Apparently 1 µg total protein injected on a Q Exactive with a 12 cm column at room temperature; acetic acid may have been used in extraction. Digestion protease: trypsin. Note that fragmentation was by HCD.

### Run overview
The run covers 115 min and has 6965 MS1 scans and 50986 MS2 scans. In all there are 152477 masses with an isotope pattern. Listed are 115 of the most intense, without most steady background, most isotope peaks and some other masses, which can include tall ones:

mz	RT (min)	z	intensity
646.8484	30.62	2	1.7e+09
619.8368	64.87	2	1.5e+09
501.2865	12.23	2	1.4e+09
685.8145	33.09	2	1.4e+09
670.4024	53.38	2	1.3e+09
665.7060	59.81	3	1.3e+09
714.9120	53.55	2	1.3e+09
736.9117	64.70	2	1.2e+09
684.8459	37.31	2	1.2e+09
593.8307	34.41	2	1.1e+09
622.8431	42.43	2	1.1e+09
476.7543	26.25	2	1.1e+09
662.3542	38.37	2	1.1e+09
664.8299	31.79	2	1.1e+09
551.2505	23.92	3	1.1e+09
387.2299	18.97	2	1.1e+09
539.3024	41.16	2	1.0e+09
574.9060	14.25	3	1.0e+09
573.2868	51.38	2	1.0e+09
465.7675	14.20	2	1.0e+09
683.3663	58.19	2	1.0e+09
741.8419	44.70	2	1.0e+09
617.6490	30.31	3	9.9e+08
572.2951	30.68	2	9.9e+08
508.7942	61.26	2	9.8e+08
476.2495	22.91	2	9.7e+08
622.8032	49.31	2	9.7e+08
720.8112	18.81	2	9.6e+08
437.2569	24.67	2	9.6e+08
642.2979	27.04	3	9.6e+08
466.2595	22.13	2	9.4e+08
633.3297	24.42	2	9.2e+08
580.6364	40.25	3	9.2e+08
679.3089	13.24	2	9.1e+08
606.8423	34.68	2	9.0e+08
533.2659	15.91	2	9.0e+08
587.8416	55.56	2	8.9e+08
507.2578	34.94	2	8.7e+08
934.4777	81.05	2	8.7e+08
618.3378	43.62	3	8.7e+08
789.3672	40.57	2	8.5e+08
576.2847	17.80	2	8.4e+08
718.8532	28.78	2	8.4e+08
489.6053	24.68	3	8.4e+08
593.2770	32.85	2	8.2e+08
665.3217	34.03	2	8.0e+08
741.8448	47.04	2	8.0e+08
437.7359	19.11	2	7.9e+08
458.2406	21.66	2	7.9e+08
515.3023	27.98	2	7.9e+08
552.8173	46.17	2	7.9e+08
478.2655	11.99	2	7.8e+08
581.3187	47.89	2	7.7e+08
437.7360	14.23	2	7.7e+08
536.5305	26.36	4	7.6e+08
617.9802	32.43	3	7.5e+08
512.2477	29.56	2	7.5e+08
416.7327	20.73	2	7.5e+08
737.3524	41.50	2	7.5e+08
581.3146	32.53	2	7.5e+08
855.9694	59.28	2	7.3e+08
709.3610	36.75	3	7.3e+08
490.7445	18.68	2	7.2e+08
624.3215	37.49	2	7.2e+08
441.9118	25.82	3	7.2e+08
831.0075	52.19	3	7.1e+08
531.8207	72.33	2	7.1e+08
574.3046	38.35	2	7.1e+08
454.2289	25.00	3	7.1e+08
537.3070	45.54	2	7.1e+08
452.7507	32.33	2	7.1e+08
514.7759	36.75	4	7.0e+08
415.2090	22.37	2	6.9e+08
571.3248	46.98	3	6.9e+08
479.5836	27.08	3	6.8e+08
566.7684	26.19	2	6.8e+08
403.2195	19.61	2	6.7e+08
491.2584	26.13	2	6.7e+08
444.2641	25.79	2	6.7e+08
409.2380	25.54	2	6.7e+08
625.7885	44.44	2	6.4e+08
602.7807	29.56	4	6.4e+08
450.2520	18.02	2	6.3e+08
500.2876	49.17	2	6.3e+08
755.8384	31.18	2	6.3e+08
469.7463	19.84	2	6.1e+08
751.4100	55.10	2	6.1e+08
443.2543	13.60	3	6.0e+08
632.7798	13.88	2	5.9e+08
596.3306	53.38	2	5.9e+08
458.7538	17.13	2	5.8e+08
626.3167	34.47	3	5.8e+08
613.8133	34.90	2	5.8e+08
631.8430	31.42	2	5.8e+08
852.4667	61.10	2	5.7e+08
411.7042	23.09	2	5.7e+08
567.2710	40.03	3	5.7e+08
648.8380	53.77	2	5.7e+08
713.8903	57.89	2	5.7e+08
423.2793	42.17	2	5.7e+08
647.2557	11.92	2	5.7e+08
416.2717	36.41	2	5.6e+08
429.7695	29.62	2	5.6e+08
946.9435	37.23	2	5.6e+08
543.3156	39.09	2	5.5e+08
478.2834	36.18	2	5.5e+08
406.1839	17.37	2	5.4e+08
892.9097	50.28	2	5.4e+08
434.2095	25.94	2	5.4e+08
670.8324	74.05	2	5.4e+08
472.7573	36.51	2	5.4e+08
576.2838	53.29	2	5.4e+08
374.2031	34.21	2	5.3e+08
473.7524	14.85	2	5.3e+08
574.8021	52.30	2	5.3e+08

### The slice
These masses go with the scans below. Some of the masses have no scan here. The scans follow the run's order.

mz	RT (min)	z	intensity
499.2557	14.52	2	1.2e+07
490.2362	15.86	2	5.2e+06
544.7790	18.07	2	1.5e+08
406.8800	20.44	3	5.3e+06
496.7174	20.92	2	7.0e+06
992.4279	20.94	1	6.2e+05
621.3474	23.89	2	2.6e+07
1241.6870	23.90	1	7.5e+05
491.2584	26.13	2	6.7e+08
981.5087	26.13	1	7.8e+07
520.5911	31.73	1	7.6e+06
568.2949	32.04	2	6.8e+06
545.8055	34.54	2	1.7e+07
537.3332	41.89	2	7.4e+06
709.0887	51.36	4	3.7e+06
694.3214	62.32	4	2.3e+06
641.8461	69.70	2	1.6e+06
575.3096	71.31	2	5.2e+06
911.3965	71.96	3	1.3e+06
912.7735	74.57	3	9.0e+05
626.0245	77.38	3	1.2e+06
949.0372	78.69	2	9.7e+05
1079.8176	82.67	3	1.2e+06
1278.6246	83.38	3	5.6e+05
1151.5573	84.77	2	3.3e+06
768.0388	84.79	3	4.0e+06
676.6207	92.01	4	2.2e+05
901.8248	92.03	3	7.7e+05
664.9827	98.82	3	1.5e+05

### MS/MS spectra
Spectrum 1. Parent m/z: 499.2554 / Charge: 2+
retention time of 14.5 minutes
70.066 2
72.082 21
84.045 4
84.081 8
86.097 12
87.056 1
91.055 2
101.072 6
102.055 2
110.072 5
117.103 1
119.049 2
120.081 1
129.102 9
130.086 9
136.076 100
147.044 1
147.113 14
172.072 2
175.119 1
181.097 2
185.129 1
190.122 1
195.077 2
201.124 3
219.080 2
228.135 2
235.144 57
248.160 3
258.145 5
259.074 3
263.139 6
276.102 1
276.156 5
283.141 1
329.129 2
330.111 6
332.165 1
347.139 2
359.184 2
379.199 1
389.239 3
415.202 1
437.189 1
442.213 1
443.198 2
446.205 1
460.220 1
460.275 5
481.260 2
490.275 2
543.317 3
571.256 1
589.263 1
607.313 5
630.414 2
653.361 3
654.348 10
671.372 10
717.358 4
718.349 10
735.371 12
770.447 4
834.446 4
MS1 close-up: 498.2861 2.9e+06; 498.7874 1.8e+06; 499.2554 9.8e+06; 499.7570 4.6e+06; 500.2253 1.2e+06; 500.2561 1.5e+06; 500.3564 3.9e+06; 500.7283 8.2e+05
Best hit: YVQM[Oxidation]ALEK
Confidence in the match: 99%
Alternatives: none in contention
Marked peaks: [(72.082, "V immonium"), (84.045, "E-H2O immonium"), (84.081, "K-NH3 immonium"), (86.097, "L/I immonium"), (101.072, "Q immonium"), (102.055, "E immonium"), (129.102, "y1-H2O"), (130.086, "y1-NH3"), (136.076, "Y immonium"), (147.113, "y1"), (185.129, "internal-AL"), (219.080, "internal-M[Oxidation]A"), (228.135, "internal-VQ"), (235.144, "a2"), (258.145, "y2-H2O"), (263.139, "b2"), (276.102, "internal-QM[Oxidation]"), (276.156, "y2"), (332.165, "internal-M[Oxidation]AL"), (347.139, "internal-QM[Oxidation]A"), (359.184, "y6-H2O^2"), (389.239, "y3"), (446.205, "internal-VQM[Oxidation]A"), (460.220, "internal-QM[Oxidation]AL"), (460.275, "y4"), (543.317, "y5-CH4SO"), (607.313, "y5"), (671.372, "y6-CH4SO"), (717.358, "y6-H2O"), (718.349, "y6-NH3"), (735.371, "y6"), (834.446, "y7")]

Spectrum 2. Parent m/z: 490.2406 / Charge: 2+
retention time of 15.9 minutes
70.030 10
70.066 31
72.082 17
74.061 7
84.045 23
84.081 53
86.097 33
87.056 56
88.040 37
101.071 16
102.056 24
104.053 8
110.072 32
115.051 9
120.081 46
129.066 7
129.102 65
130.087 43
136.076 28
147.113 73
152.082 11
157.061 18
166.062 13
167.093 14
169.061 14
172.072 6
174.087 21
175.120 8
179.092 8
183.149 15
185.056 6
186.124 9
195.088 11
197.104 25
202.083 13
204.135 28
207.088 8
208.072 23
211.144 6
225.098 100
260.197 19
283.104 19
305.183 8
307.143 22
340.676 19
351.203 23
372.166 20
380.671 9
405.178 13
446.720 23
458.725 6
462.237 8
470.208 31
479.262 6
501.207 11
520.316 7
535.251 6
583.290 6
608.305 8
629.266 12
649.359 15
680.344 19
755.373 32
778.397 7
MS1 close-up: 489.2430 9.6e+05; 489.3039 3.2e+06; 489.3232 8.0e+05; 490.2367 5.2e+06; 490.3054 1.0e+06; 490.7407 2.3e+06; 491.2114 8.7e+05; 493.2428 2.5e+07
Best hit: SHFEQFGK
Confidence in the match: 90%
Alternatives: none in contention
Marked peaks: [(84.045, "E-H2O immonium"), (84.081, "K-NH3 immonium"), (101.071, "Q immonium"), (102.056, "E immonium"), (110.072, "H immonium"), (120.081, "F immonium"), (129.102, "y1-H2O"), (130.087, "y1-NH3"), (147.113, "y1"), (186.124, "y2-H2O"), (197.104, "a2"), (204.135, "y2"), (207.088, "b2-H2O"), (225.098, "b2"), (351.203, "y3"), (372.166, "b3"), (405.178, "internal-FEQ"), (446.720, "y7^2"), (462.237, "y4-NH3"), (479.262, "y4"), (501.207, "b4"), (608.305, "y5"), (629.266, "b5"), (755.373, "y6")]

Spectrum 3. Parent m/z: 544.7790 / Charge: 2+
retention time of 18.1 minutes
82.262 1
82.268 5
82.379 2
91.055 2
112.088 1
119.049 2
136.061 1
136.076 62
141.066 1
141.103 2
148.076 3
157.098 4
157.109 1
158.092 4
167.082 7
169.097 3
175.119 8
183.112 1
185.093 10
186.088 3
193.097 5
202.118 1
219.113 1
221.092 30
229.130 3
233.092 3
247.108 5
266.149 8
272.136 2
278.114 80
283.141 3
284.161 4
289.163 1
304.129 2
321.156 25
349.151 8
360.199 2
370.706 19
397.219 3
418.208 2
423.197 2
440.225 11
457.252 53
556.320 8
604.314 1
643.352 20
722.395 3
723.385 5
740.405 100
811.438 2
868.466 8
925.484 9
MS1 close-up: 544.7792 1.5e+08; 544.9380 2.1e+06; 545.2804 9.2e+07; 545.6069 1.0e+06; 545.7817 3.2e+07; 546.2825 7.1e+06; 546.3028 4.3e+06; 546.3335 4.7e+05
Best hit: no reliable match

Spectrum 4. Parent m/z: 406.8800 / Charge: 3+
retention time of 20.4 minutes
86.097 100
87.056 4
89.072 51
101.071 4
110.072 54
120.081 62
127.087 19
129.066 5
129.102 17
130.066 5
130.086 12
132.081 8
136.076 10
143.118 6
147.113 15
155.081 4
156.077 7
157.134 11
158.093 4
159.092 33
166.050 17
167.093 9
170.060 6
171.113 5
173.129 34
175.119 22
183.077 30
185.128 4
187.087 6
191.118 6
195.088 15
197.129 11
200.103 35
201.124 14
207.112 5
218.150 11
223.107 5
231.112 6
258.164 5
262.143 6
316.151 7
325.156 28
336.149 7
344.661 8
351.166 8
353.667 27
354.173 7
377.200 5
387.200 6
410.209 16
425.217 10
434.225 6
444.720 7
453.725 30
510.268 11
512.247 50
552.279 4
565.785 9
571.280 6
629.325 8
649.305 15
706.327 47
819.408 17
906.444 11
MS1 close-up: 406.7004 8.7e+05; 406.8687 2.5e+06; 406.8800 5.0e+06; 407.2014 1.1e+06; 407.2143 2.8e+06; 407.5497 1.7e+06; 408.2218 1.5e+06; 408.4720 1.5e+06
Best hit: AQLSLGHSYSR
Confidence in the match: 99%
Alternatives: none in contention
Marked peaks: [(86.097, "L/I immonium"), (101.071, "Q immonium"), (110.072, "H immonium"), (136.076, "Y immonium"), (143.118, "internal-LG-CO"), (158.093, "y1-NH3"), (167.093, "internal-GH-CO"), (171.113, "internal-LG"), (173.129, "internal-LS-CO"), (175.119, "y1"), (183.077, "b2-NH3"), (195.088, "internal-GH"), (200.103, "b2"), (201.124, "internal-LS"), (316.151, "y5-H2O^2"), (325.156, "y5^2"), (344.661, "y6-H2O^2"), (353.667, "y6^2"), (410.209, "y7^2"), (425.217, "y3"), (444.720, "y8-H2O^2"), (453.725, "y8^2"), (510.268, "y9^2"), (512.247, "y4"), (565.785, "y10-NH3^2"), (649.305, "y5"), (706.327, "y6"), (819.408, "y7"), (906.444, "y8")]

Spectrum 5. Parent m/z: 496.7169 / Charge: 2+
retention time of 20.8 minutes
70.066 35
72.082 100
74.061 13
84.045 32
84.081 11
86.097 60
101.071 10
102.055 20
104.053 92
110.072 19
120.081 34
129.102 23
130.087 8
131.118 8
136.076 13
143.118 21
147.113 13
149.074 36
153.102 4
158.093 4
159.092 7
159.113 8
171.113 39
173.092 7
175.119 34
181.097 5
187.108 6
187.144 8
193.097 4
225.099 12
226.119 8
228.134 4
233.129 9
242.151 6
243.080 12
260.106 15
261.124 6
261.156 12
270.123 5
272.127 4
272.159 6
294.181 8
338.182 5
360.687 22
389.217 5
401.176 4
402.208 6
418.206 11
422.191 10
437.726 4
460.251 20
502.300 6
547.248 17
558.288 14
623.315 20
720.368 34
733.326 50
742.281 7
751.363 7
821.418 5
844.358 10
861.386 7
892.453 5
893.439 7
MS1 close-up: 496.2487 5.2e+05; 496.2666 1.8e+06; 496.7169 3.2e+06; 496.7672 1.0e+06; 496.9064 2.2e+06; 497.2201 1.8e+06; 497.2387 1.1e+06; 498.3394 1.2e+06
Best hit: MQWENER
Confidence in the match: 99%
Alternatives: none in contention
Marked peaks: [(84.045, "E-H2O immonium"), (101.071, "Q immonium"), (102.055, "E immonium"), (104.053, "M immonium"), (158.093, "y1-NH3"), (159.092, "W immonium"), (175.119, "y1"), (243.080, "b2-NH3"), (260.106, "b2"), (401.176, "y3-NH3"), (418.206, "y3"), (422.191, "y6-H2O^2"), (547.248, "y4"), (733.326, "y5"), (844.358, "y6-NH3"), (861.386, "y6")]

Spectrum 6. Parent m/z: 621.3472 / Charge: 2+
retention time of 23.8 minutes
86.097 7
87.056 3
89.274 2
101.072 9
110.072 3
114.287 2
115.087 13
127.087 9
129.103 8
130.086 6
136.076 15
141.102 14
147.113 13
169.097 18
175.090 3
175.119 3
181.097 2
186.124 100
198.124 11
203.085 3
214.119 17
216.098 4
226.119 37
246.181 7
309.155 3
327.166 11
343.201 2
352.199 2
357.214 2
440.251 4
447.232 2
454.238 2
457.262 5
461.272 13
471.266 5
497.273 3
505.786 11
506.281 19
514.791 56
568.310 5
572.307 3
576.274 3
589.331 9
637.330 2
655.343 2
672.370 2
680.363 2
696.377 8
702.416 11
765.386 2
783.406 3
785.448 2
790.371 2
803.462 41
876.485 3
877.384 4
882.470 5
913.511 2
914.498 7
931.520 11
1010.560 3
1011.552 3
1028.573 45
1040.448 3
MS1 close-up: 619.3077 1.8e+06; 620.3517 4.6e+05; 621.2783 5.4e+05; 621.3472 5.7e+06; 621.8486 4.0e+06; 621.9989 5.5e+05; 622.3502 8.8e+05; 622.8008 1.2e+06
Best hit: NVPQTLQSQVK
Confidence in the match: 99%
Alternatives: none in contention
Marked peaks: [(86.097, "L/I immonium"), (87.056, "a1"), (101.072, "Q immonium"), (129.103, "y1-H2O"), (130.086, "y1-NH3"), (147.113, "y1"), (186.124, "a2"), (198.124, "internal-PQ-CO"), (214.119, "b2"), (216.098, "internal-QS"), (226.119, "internal-PQ"), (246.181, "y2"), (309.155, "internal-PQT-H2O"), (327.166, "internal-PQT"), (343.201, "y6-NH3^2"), (357.214, "y3-NH3"), (440.251, "internal-PQTL"), (457.262, "y8-H2O^2"), (461.272, "y4"), (505.786, "y9-H2O^2"), (506.281, "y9-NH3^2"), (514.791, "y9^2"), (568.310, "internal-PQTLQ"), (572.307, "y5-NH3"), (589.331, "y5"), (655.343, "internal-PQTLQS"), (702.416, "y6"), (785.448, "y7-H2O"), (803.462, "y7"), (913.511, "y8-H2O"), (914.498, "y8-NH3"), (931.520, "y8"), (1010.560, "y9-H2O"), (1011.552, "y9-NH3"), (1028.573, "y9")]

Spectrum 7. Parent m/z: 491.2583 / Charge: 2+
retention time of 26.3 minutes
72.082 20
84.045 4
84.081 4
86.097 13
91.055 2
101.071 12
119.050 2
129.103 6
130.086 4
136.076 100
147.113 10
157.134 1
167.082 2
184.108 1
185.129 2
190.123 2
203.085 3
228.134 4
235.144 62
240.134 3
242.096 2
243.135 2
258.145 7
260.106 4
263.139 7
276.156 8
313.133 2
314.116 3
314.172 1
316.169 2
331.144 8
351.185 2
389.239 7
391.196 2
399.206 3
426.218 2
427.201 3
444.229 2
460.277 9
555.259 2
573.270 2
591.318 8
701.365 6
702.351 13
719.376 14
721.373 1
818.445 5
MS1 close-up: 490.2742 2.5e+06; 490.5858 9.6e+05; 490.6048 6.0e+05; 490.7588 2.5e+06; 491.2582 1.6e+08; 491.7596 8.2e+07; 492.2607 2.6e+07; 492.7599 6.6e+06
Relative to scan 1, this peptide measures about 15.99 Da lighter. The peaks in common include that scan's b2, y1, y2, y3 and y4. Moved by the same mass: scan 1's y5 to 591.318, y6 to 719.376, y7 to 818.445.
Best hit: YVQMALEK
Confidence in the match: 99%
Alternatives: none in contention
Marked peaks: [(72.082, "V immonium"), (84.045, "E-H2O immonium"), (84.081, "K-NH3 immonium"), (86.097, "L/I immonium"), (101.071, "Q immonium"), (129.103, "y1-H2O"), (130.086, "y1-NH3"), (136.076, "Y immonium"), (147.113, "y1"), (157.134, "internal-AL-CO"), (185.129, "internal-AL"), (203.085, "internal-MA"), (228.134, "internal-VQ"), (235.144, "a2"), (243.135, "internal-LE"), (258.145, "y2-H2O"), (260.106, "internal-QM"), (263.139, "b2"), (276.156, "y2"), (314.172, "internal-ALE"), (316.169, "internal-MAL"), (331.144, "internal-QMA"), (351.185, "y6-H2O^2"), (389.239, "y3"), (391.196, "b3"), (444.229, "internal-QMAL"), (460.277, "y4"), (591.318, "y5"), (701.365, "y6-H2O"), (702.351, "y6-NH3"), (719.376, "y6"), (818.445, "y7")]

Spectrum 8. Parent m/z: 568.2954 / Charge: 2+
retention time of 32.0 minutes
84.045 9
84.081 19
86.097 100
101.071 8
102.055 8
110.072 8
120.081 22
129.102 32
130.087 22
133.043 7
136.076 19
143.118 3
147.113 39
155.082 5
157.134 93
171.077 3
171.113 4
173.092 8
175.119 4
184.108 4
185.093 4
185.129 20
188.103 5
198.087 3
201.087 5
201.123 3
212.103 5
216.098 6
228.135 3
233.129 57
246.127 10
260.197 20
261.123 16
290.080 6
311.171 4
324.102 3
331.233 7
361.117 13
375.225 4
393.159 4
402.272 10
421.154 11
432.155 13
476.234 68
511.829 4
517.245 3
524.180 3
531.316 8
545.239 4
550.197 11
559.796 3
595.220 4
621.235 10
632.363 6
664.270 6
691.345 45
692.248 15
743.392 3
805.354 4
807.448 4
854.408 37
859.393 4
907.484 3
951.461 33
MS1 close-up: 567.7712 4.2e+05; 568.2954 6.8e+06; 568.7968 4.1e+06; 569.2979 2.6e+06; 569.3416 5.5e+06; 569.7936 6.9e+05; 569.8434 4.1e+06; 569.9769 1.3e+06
Best hit: AIPYC[Carbamidomethyl]EAALK
Confidence in the match: 99%
Alternatives: none in contention
Marked peaks: [(84.045, "E-H2O immonium"), (84.081, "K-NH3 immonium"), (86.097, "L/I immonium"), (102.055, "E immonium"), (129.102, "y1-H2O"), (130.087, "y1-NH3"), (133.043, "C(cam) immonium"), (136.076, "Y immonium"), (147.113, "y1"), (157.134, "a2"), (173.092, "internal-EA-CO"), (185.129, "b2"), (201.087, "internal-EA"), (233.129, "internal-PY-CO"), (260.197, "y2"), (261.123, "internal-PY"), (290.080, "internal-C[Carbamidomethyl]E"), (324.102, "internal-YC[Carbamidomethyl]"), (331.233, "y3"), (361.117, "internal-C[Carbamidomethyl]EA"), (402.272, "y4"), (421.154, "internal-PYC[Carbamidomethyl]"), (432.155, "internal-C[Carbamidomethyl]EAA"), (476.234, "y8^2"), (524.180, "internal-YC[Carbamidomethyl]EA"), (531.316, "y5"), (550.197, "internal-PYC[Carbamidomethyl]E"), (621.235, "internal-PYC[Carbamidomethyl]EA"), (691.345, "y6"), (805.354, "b7"), (854.408, "y7"), (951.461, "y8")]

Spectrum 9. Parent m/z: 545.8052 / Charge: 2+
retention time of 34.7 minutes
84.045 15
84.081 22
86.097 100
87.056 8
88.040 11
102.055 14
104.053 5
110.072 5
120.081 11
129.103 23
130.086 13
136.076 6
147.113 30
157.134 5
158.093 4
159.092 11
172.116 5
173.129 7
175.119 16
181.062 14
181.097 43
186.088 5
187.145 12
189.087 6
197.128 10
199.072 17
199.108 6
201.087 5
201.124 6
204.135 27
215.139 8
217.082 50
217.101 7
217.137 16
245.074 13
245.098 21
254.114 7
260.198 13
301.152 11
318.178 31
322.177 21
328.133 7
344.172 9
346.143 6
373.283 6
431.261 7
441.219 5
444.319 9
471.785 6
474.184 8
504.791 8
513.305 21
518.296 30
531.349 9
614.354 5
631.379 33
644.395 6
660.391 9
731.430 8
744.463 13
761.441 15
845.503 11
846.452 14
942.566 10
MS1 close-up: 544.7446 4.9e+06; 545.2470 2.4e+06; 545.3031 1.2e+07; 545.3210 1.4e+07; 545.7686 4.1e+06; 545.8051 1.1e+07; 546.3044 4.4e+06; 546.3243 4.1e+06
Best hit: ESLTESALIK
Confidence in the match: 99%
Alternatives: none in contention
Marked peaks: [(84.045, "E-H2O immonium"), (84.081, "K-NH3 immonium"), (86.097, "L/I immonium"), (102.055, "a1"), (129.103, "y1-H2O"), (130.086, "y1-NH3"), (147.113, "y1"), (189.087, "a2"), (199.072, "b2-H2O"), (217.082, "b2"), (260.198, "y2"), (373.283, "y3"), (444.319, "y4"), (531.349, "y5"), (660.391, "y6"), (761.441, "y7")]
Probably mixed in: M[Oxidation]PTILSINGK [z=2] - y2 204.135, y3 318.178, b3 346.143, y4 431.261, y5 518.296, y6 631.379, y7 744.463, y9 942.566

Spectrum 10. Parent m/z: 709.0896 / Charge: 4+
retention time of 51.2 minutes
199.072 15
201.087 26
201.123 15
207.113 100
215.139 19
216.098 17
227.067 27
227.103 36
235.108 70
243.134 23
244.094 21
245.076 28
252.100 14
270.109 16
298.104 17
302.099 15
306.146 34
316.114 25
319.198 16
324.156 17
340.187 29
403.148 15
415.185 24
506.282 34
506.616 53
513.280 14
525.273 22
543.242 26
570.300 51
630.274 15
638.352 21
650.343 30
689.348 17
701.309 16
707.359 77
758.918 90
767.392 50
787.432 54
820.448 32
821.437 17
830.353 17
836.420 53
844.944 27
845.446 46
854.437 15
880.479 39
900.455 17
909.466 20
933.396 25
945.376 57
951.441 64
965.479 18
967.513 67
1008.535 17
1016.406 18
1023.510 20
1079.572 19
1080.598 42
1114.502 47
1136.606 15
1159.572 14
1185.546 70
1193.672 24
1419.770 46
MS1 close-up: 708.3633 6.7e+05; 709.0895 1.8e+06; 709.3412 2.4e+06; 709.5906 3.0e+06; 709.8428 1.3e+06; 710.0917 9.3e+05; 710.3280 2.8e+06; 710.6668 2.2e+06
Best hit: IGEDQSAEDAEDGPPELLFIHGGHTAK
Confidence in the match: 99%
Alternatives: none in contention
Marked peaks: [(201.087, "internal-AE"), (201.123, "y2-NH3"), (215.139, "internal-EL-CO"), (216.098, "internal-QS"), (227.067, "internal-ED-H2O"), (227.103, "internal-PE"), (243.134, "internal-EL"), (244.094, "internal-DQ"), (245.076, "internal-ED"), (270.109, "internal-DGP"), (298.104, "internal-AED-H2O"), (302.099, "internal-GED"), (306.146, "internal-PPE-H2O"), (316.114, "internal-AED"), (319.198, "y3"), (324.156, "internal-PPE"), (340.187, "internal-PEL"), (403.148, "internal-SAED"), (415.185, "b4"), (506.282, "y14^3"), (506.616, "y14^3 M+1"), (513.280, "y5"), (543.242, "b5"), (570.300, "y6"), (630.274, "b6"), (689.348, "y7-H2O"), (701.309, "b7"), (707.359, "y7"), (758.918, "y14^2"), (787.432, "y15^2"), (820.448, "y8"), (830.353, "b8"), (844.944, "y16^2"), (845.446, "y16^2 M+1"), (900.455, "y17-H2O^2"), (909.466, "y17^2"), (945.376, "b9"), (967.513, "y9"), (1080.598, "y10"), (1193.672, "y11"), (1419.770, "y13")]

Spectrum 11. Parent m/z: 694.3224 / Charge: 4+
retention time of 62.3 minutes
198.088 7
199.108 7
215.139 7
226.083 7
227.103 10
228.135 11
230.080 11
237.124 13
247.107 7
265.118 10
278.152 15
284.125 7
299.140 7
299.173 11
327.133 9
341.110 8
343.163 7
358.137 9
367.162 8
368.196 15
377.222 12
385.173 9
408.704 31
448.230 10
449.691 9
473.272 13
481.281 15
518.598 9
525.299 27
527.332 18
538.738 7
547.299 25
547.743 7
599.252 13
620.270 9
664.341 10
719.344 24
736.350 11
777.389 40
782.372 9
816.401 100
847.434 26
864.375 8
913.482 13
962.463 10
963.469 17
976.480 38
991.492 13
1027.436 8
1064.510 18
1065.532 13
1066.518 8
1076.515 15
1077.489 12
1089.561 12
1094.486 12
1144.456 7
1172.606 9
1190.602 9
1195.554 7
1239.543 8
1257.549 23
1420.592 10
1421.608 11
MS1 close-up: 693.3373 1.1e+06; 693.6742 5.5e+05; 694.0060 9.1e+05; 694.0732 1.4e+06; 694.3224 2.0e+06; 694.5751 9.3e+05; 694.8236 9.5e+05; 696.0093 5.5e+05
Best hit: LNDPEHSAETYYYTIENDQLVMK isolated at M+1
Confidence in the match: 99%
Alternatives: none in contention
Marked peaks: [(228.135, "b2"), (278.152, "y2"), (327.133, "internal-NDP"), (343.163, "b3"), (358.137, "internal-NDQ"), (377.222, "y3"), (473.272, "y4-NH3"), (538.738, "b10-H2O^2"), (547.743, "b10^2"), (620.270, "b11-H2O^2"), (847.434, "y7"), (864.375, "b8"), (976.480, "y8"), (1089.561, "y9"), (1094.486, "b10"), (1172.606, "y10-H2O"), (1190.602, "y10"), (1239.543, "b11-H2O"), (1257.549, "b11"), (1420.592, "b12")]

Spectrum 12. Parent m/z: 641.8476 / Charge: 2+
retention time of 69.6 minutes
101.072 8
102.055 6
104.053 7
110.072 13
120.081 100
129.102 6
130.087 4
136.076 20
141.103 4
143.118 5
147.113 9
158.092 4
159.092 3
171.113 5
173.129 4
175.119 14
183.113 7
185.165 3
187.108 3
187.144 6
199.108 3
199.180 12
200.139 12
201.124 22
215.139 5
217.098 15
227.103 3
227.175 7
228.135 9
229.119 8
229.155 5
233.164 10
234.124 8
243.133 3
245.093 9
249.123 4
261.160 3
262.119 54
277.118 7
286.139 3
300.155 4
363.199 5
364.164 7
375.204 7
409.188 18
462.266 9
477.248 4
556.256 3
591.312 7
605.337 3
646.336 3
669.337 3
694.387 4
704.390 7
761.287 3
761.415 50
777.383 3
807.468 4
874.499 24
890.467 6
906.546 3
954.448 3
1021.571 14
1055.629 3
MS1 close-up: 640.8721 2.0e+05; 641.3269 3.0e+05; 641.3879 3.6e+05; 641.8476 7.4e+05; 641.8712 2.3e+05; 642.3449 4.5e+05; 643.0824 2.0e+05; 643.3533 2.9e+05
Best hit: FNFLGLEVSTR
Confidence in the match: 99%
Alternatives: none in contention
Marked peaks: [(102.055, "E immonium"), (120.081, "F immonium"), (143.118, "internal-LG-CO"), (158.092, "y1-NH3"), (171.113, "internal-LG"), (175.119, "y1"), (187.108, "internal-VS"), (201.124, "internal-EV-CO"), (215.139, "internal-LE-CO"), (229.119, "internal-EV"), (233.164, "internal-FL-CO"), (234.124, "a2"), (243.133, "internal-LE"), (245.093, "b2-NH3"), (261.160, "internal-FL"), (262.119, "b2"), (300.155, "internal-GLE"), (363.199, "y3"), (375.204, "internal-NFL"), (409.188, "b3"), (462.266, "y4"), (591.312, "y5"), (704.390, "y6"), (761.415, "y7"), (874.499, "y8"), (1021.571, "y9")]

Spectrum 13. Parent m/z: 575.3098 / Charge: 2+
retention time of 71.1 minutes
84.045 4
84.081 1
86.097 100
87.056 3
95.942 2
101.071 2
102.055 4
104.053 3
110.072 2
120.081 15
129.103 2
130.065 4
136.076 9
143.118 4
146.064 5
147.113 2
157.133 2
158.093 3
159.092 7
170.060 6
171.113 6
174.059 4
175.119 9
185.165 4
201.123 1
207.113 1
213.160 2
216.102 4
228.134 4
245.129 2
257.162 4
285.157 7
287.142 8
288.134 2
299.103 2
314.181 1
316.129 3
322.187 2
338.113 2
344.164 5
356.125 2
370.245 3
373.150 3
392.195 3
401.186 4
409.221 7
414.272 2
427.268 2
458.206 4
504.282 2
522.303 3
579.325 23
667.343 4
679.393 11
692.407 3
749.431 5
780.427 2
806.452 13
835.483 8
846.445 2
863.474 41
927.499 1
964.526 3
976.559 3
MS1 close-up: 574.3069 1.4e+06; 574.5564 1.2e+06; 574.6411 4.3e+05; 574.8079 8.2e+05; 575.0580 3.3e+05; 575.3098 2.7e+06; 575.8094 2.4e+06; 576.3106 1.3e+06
Best hit: [Acetyl]-MIGGGIGISFR
Confidence in the match: 99%
Alternatives: none in contention
Marked peaks: [(86.097, "L/I immonium"), (104.053, "M immonium"), (120.081, "F immonium"), (143.118, "internal-IG-CO"), (146.064, "a1"), (158.093, "y1-NH3"), (171.113, "internal-IG"), (174.059, "b1"), (175.119, "y1"), (201.123, "internal-IS"), (228.134, "internal-IGG"), (285.157, "internal-IGGG"), (287.142, "b2"), (322.187, "y2"), (344.164, "b3"), (392.195, "y3-NH3"), (401.186, "b4"), (409.221, "y3"), (458.206, "b5"), (522.303, "y4"), (579.325, "y5"), (692.407, "y6"), (749.431, "y7"), (806.452, "y8"), (846.445, "y9-NH3"), (863.474, "y9"), (976.559, "y10")]

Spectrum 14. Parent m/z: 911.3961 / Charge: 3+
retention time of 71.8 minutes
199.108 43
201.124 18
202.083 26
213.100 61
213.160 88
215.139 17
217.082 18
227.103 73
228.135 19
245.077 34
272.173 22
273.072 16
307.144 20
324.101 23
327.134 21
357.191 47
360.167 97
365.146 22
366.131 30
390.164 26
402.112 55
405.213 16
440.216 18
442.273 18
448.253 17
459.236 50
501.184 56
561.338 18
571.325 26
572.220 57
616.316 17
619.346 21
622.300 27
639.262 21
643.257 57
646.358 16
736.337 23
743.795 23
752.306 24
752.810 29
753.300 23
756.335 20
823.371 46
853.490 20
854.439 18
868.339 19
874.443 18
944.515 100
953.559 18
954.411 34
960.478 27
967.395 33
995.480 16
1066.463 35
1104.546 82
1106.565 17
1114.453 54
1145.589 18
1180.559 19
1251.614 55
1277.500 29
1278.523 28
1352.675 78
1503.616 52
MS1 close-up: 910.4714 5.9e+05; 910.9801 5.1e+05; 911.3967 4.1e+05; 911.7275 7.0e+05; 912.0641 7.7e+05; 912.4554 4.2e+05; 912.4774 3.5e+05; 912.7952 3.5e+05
Best hit: LVISDYYSNSSPEYC[Carbamidomethyl]MSNYVFGH
Confidence in the match: 99%
Alternatives: none in contention
Marked peaks: [(213.100, "y2"), (213.160, "b2"), (360.167, "y3"), (365.146, "internal-YSN"), (366.131, "internal-SDY"), (390.164, "internal-PEY"), (459.236, "y4"), (622.300, "y5"), (639.262, "y10^2"), (736.337, "y6"), (743.795, "y12-NH3^2"), (752.306, "y12^2"), (752.810, "y12^2 M+1"), (823.371, "y7"), (854.439, "b7"), (954.411, "y8"), (1114.453, "y9"), (1277.500, "y10"), (1503.616, "y12")]

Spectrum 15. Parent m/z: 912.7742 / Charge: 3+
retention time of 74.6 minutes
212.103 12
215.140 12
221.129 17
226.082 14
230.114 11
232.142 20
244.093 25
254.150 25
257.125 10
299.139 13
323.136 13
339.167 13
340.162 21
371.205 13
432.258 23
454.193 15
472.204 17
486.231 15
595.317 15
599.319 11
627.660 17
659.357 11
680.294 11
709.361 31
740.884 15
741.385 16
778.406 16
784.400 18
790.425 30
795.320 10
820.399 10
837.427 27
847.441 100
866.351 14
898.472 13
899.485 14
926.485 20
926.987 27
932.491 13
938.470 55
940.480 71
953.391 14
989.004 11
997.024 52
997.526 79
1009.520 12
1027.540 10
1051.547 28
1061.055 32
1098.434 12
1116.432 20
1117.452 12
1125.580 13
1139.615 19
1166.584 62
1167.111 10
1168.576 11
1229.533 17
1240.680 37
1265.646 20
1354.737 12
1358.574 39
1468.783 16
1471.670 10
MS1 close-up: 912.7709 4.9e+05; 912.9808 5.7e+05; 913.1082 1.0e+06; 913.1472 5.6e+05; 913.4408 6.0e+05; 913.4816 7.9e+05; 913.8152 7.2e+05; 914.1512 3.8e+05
Best hit: YYMEHAASYLELVDLTQNYSIGR
Confidence in the match: 99%
Alternatives: none in contention
Marked peaks: [(212.103, "internal-AAS-H2O"), (230.114, "internal-AAS"), (232.142, "y2"), (299.139, "a2"), (432.258, "y4"), (595.317, "y5"), (709.361, "y6"), (795.320, "b6"), (820.399, "y7-NH3"), (837.427, "y7"), (866.351, "b7"), (926.987, "y16-H2O^2"), (938.470, "y8"), (953.391, "b8"), (1051.547, "y9"), (1098.434, "b9-H2O"), (1116.432, "b9"), (1166.584, "y10"), (1229.533, "b10"), (1265.646, "y11"), (1358.574, "b11"), (1471.670, "b12")]

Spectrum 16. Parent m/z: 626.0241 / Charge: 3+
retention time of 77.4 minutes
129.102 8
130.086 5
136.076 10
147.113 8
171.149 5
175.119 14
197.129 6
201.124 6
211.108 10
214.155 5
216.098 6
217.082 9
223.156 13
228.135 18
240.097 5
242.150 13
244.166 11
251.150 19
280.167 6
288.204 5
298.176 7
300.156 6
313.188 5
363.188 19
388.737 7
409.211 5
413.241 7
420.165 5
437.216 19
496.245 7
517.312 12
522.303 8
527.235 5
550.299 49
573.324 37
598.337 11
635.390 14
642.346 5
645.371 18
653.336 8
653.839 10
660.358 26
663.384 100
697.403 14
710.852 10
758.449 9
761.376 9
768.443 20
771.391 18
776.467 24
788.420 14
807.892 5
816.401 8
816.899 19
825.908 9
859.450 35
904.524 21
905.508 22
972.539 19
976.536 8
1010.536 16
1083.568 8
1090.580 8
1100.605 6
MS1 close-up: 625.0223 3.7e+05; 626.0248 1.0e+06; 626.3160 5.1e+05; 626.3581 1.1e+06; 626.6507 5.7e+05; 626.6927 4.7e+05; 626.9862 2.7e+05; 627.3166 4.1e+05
Best hit: HIADLLIQLAQSPLSEK
Confidence in the match: 99%
Alternatives: none in contention
Marked peaks: [(129.102, "y1-H2O"), (130.086, "y1-NH3"), (147.113, "y1"), (201.124, "internal-LS"), (214.155, "internal-IQ-CO"), (216.098, "internal-QS"), (217.082, "internal-SE"), (223.156, "a2"), (242.150, "internal-IQ"), (251.150, "b2"), (280.167, "internal-SPL-H2O"), (298.176, "internal-SPL"), (300.156, "internal-IAD"), (313.188, "internal-QLA"), (363.188, "y3"), (388.737, "b7^2"), (413.241, "internal-IADL"), (437.216, "b4"), (522.303, "a5"), (550.299, "b5"), (573.324, "y5"), (598.337, "y11-H2O^2"), (635.390, "a6"), (642.346, "y6-H2O"), (645.371, "b6-H2O"), (660.358, "y6"), (663.384, "b6"), (758.449, "b7-H2O"), (771.391, "y7-NH3"), (776.467, "b7"), (788.420, "y7"), (859.450, "y8"), (904.524, "b8"), (972.539, "y9"), (1083.568, "y10-NH3"), (1100.605, "y10")]

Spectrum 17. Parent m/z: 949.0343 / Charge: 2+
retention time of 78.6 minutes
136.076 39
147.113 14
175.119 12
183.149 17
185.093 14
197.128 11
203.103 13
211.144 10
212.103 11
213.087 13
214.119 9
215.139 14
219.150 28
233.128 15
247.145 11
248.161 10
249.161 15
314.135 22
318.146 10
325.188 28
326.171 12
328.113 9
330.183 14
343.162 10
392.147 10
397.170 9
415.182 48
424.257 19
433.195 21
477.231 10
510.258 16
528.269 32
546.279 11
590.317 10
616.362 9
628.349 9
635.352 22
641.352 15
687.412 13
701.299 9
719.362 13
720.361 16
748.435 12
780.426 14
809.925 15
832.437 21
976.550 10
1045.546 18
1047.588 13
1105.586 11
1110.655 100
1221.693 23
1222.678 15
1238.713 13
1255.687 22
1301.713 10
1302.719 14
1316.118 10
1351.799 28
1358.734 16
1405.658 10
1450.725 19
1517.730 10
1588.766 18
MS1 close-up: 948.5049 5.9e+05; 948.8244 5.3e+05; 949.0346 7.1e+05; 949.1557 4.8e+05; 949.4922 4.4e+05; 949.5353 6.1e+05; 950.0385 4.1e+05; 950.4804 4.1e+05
Best hit: TTETILQPVVQAGLDALK
Confidence in the match: 90%
Alternatives: none in contention
Marked peaks: [(147.113, "y1"), (185.093, "b2-H2O"), (203.103, "b2"), (314.135, "b3-H2O"), (325.188, "internal-QPV"), (415.182, "b4-H2O"), (424.257, "internal-QPVV"), (433.195, "b4"), (528.269, "b5-H2O"), (546.279, "b5"), (641.352, "b6-H2O"), (687.412, "y7"), (1110.655, "y11"), (1221.693, "y12-NH3"), (1238.713, "y12"), (1351.799, "y13")]

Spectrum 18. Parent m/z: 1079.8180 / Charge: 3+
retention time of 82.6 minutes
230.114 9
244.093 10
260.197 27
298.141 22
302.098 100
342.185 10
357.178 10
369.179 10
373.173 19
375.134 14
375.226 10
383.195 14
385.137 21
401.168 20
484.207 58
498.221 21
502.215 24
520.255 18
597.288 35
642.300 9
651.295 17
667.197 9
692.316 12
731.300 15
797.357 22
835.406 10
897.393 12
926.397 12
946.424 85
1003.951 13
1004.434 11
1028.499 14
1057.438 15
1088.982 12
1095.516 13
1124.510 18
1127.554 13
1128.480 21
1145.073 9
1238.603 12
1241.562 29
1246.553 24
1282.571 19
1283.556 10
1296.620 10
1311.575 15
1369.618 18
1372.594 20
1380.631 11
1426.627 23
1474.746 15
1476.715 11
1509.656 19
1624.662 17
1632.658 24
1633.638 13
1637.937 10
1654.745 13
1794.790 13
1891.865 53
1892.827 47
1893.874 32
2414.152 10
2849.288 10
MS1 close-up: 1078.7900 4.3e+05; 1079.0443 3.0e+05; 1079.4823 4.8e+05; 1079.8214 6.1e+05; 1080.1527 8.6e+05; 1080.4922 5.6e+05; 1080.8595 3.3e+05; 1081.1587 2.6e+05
Best hit: DADVTIMNEAGLDPGIDHMLAMEC[Carbamidomethyl]FDDIK isolated at M+1
Confidence in the match: 98%
Alternatives: none in contention
Marked peaks: [(244.093, "internal-NE"), (260.197, "y2"), (302.098, "b3"), (357.178, "internal-AGLD"), (373.173, "a4"), (375.134, "internal-MNE"), (375.226, "y3"), (383.195, "internal-GLDP"), (401.168, "b4"), (484.207, "b5-H2O"), (502.215, "b5"), (520.255, "internal-PGIDH"), (597.288, "b6-H2O"), (651.295, "internal-PGIDHM"), (797.357, "y6"), (926.397, "y7"), (946.424, "y16^2"), (1003.951, "y17^2"), (1057.438, "y8"), (1088.982, "y19^2"), (1124.510, "y20^2"), (1128.480, "y9"), (1241.562, "y10"), (1311.575, "y23^2"), (1372.594, "y11"), (1509.656, "y12"), (1624.662, "y13"), (1794.790, "y15"), (1891.865, "y16")]

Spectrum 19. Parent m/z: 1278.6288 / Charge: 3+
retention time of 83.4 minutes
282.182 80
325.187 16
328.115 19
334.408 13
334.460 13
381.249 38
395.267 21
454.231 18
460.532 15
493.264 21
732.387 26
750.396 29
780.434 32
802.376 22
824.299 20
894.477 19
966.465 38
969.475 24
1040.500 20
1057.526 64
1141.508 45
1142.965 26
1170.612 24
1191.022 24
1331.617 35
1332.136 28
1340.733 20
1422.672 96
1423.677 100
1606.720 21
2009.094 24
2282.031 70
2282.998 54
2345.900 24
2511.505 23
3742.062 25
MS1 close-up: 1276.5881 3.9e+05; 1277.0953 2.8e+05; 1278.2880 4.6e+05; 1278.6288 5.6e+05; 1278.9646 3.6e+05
Best hit: YNPLNEALAAIPIAVPDDQSSTEPMDISEGSITSGTK isolated at M+2
Confidence in the match: 90%
Alternatives: none in contention
Marked peaks: [(282.182, "internal-AIP"), (325.187, "internal-NPL"), (328.115, "internal-PDD"), (381.249, "internal-PIAV"), (454.231, "internal-PLNE"), (493.264, "y5"), (732.387, "y8-H2O"), (750.396, "y8"), (802.376, "b7"), (966.465, "y10"), (969.475, "b9-NH3"), (1040.500, "b10-NH3"), (1057.526, "b10"), (1141.508, "y22^2"), (1170.612, "b11"), (1191.022, "y23^2"), (1331.617, "y26^2"), (1422.672, "y14"), (1423.677, "y28^2"), (2282.031, "y22")]

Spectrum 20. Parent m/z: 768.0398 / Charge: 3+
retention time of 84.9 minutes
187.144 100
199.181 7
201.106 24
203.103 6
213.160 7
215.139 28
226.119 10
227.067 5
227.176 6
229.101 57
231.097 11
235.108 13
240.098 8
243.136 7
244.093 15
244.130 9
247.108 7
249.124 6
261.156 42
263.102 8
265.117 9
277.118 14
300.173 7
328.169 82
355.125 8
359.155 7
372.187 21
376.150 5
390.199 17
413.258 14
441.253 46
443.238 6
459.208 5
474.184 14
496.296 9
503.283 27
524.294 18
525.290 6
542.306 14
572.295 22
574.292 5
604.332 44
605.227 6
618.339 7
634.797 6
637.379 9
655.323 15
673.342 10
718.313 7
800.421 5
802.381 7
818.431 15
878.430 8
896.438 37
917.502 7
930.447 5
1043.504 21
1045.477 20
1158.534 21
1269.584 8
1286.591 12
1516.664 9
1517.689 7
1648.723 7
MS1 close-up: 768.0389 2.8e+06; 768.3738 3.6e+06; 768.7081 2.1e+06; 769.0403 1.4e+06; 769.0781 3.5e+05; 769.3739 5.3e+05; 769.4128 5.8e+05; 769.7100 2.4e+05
Best hit: TLPMVLMTEQDFEYTLENK
Confidence in the match: 99%
Alternatives: none in contention
Marked peaks: [(187.144, "a2"), (201.106, "internal-PM-CO"), (203.103, "internal-TE-CO"), (213.160, "internal-VL"), (215.139, "b2"), (229.101, "internal-PM"), (231.097, "internal-TE"), (235.108, "internal-DF-CO"), (243.136, "internal-LE"), (244.093, "internal-QD"), (244.130, "y2-NH3"), (247.108, "internal-YT-H2O"), (249.124, "internal-FE-CO"), (261.156, "y2"), (263.102, "internal-DF"), (265.117, "internal-YT"), (277.118, "internal-FE"), (328.169, "internal-PMV"), (359.155, "internal-TEQ"), (372.187, "y3-H2O"), (390.199, "y3"), (441.253, "internal-LPMV"), (443.238, "b4"), (474.184, "internal-TEQD"), (503.283, "y4"), (524.294, "b5-H2O"), (542.306, "b5"), (572.295, "internal-PMVLM"), (604.332, "y5"), (634.797, "y10-H2O^2"), (637.379, "b6-H2O"), (673.342, "internal-PMVLMT"), (878.430, "y7-H2O"), (896.438, "y7"), (930.447, "y15^2"), (1043.504, "y8"), (1158.534, "y9"), (1286.591, "y10")]

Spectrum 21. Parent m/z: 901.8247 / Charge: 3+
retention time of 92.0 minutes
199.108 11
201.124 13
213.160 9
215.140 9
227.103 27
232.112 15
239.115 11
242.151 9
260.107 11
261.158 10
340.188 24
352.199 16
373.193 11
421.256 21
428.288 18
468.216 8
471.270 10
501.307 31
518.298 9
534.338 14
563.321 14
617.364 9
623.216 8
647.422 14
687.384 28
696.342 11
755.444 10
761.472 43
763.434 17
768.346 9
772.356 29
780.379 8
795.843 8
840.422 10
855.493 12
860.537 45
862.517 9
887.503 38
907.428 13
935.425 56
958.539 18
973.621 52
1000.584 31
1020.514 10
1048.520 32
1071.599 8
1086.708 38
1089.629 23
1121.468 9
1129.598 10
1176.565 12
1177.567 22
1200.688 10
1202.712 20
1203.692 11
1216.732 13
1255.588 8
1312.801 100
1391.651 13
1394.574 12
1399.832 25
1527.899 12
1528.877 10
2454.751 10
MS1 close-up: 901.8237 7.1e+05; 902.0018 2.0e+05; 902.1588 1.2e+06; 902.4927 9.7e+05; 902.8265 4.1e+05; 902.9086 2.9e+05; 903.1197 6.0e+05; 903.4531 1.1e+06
Best hit: LTHFSADYLQQSPELLVNLLFVR
Confidence in the match: 99%
Alternatives: none in contention
Marked peaks: [(199.108, "internal-PE-CO"), (213.160, "internal-LV"), (215.140, "b2"), (227.103, "internal-PE"), (239.115, "internal-TH"), (242.151, "internal-LQ"), (261.158, "internal-LF"), (340.188, "internal-PEL"), (352.199, "b3"), (421.256, "y3"), (468.216, "b8^2"), (534.338, "y4"), (647.422, "y5"), (696.342, "b12^2"), (755.444, "y13-H2O^2"), (761.472, "y6"), (772.356, "b7"), (860.537, "y7"), (907.428, "a8"), (935.425, "b8"), (973.621, "y8"), (1020.514, "b18-NH3^2"), (1048.520, "b9"), (1086.708, "y9"), (1176.565, "b10"), (1312.801, "y11"), (1391.651, "b12"), (1399.832, "y12"), (1527.899, "y13")]

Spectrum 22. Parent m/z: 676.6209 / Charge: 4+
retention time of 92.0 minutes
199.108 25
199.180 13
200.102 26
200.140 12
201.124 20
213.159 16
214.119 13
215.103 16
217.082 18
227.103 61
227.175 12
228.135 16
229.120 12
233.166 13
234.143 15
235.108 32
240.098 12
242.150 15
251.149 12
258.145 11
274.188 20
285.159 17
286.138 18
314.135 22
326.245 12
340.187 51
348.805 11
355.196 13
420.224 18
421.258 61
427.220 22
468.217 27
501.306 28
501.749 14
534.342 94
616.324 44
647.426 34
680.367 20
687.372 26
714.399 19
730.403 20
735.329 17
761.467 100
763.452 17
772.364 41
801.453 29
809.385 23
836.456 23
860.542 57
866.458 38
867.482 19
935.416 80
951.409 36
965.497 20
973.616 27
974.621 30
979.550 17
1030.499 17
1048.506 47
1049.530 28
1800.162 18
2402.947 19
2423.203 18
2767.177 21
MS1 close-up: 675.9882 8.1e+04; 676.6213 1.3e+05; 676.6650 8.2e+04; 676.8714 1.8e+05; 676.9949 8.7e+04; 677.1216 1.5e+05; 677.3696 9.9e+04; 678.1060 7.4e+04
The same neutral mass as scan 21, in a different charge state and at about the same time. The peaks in common include that scan's b8^2, b9, y3, y4, y5, y6, y7 and y8.
Best hit: LTHFSADYLQQSPELLVNLLFVR
Confidence in the match: 99%
Alternatives: none in contention
Marked peaks: [(274.188, "y2"), (314.135, "internal-SPE"), (326.245, "internal-LLV"), (340.187, "internal-PEL"), (421.258, "y3"), (427.220, "internal-SPEL"), (468.217, "b8^2"), (534.342, "y4"), (647.426, "y5"), (761.467, "y6"), (772.364, "b7"), (809.385, "b14^2"), (860.542, "y7"), (935.416, "b8"), (973.616, "y8"), (974.621, "y8 M+1"), (1030.499, "b9-H2O"), (1048.506, "b9")]

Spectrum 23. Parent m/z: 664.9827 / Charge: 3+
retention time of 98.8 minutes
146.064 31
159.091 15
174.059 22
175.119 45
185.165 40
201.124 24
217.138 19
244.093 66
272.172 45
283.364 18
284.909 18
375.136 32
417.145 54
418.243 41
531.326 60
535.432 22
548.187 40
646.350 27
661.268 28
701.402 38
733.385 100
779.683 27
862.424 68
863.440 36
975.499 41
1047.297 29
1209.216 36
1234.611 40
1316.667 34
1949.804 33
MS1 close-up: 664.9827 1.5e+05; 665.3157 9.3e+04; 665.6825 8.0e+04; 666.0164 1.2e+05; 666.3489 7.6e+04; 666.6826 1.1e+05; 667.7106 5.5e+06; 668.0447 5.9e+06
Best hit: [Acetyl]-MDQMLVEELESDITAAR
Confidence in the match: 99%
Alternatives: none in contention
Marked peaks: [(146.064, "a1"), (174.059, "b1"), (175.119, "y1"), (244.093, "internal-DQ"), (375.136, "internal-DQM"), (417.145, "b3"), (418.243, "y4"), (531.326, "y5"), (548.187, "b4"), (646.350, "y6"), (661.268, "b5"), (733.385, "y7"), (862.424, "y8"), (975.499, "y9")]

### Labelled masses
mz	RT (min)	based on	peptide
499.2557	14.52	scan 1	YVQM[Oxidation]ALEK
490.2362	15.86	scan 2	SHFEQFGK
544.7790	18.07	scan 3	no label
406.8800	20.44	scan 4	AQLSLGHSYSR
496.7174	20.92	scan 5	MQWENER
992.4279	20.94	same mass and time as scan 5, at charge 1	MQWENER
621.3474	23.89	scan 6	NVPQTLQSQVK
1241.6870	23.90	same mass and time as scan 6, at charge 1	NVPQTLQSQVK
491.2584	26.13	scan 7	YVQMALEK
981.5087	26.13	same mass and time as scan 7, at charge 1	YVQMALEK
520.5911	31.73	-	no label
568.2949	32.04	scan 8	AIPYC[Carbamidomethyl]EAALK
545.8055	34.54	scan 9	ESLTESALIK
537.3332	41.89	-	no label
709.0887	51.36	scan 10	IGEDQSAEDAEDGPPELLFIHGGHTAK
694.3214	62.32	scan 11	LNDPEHSAETYYYTIENDQLVMK isolated at M+1
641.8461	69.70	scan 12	FNFLGLEVSTR
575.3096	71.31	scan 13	[Acetyl]-MIGGGIGISFR
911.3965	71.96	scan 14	LVISDYYSNSSPEYC[Carbamidomethyl]MSNYVFGH
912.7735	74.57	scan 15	YYMEHAASYLELVDLTQNYSIGR
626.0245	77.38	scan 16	HIADLLIQLAQSPLSEK
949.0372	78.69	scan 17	TTETILQPVVQAGLDALK
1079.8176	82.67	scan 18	DADVTIMNEAGLDPGIDHMLAMEC[Carbamidomethyl]FDDIK isolated at M+1
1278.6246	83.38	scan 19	YNPLNEALAAIPIAVPDDQSSTEPMDISEGSITSGTK isolated at M+2
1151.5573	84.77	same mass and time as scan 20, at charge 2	TLPMVLMTEQDFEYTLENK
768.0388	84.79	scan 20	TLPMVLMTEQDFEYTLENK
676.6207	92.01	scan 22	LTHFSADYLQQSPELLVNLLFVR
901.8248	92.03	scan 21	LTHFSADYLQQSPELLVNLLFVR
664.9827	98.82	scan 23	[Acetyl]-MDQMLVEELESDITAAR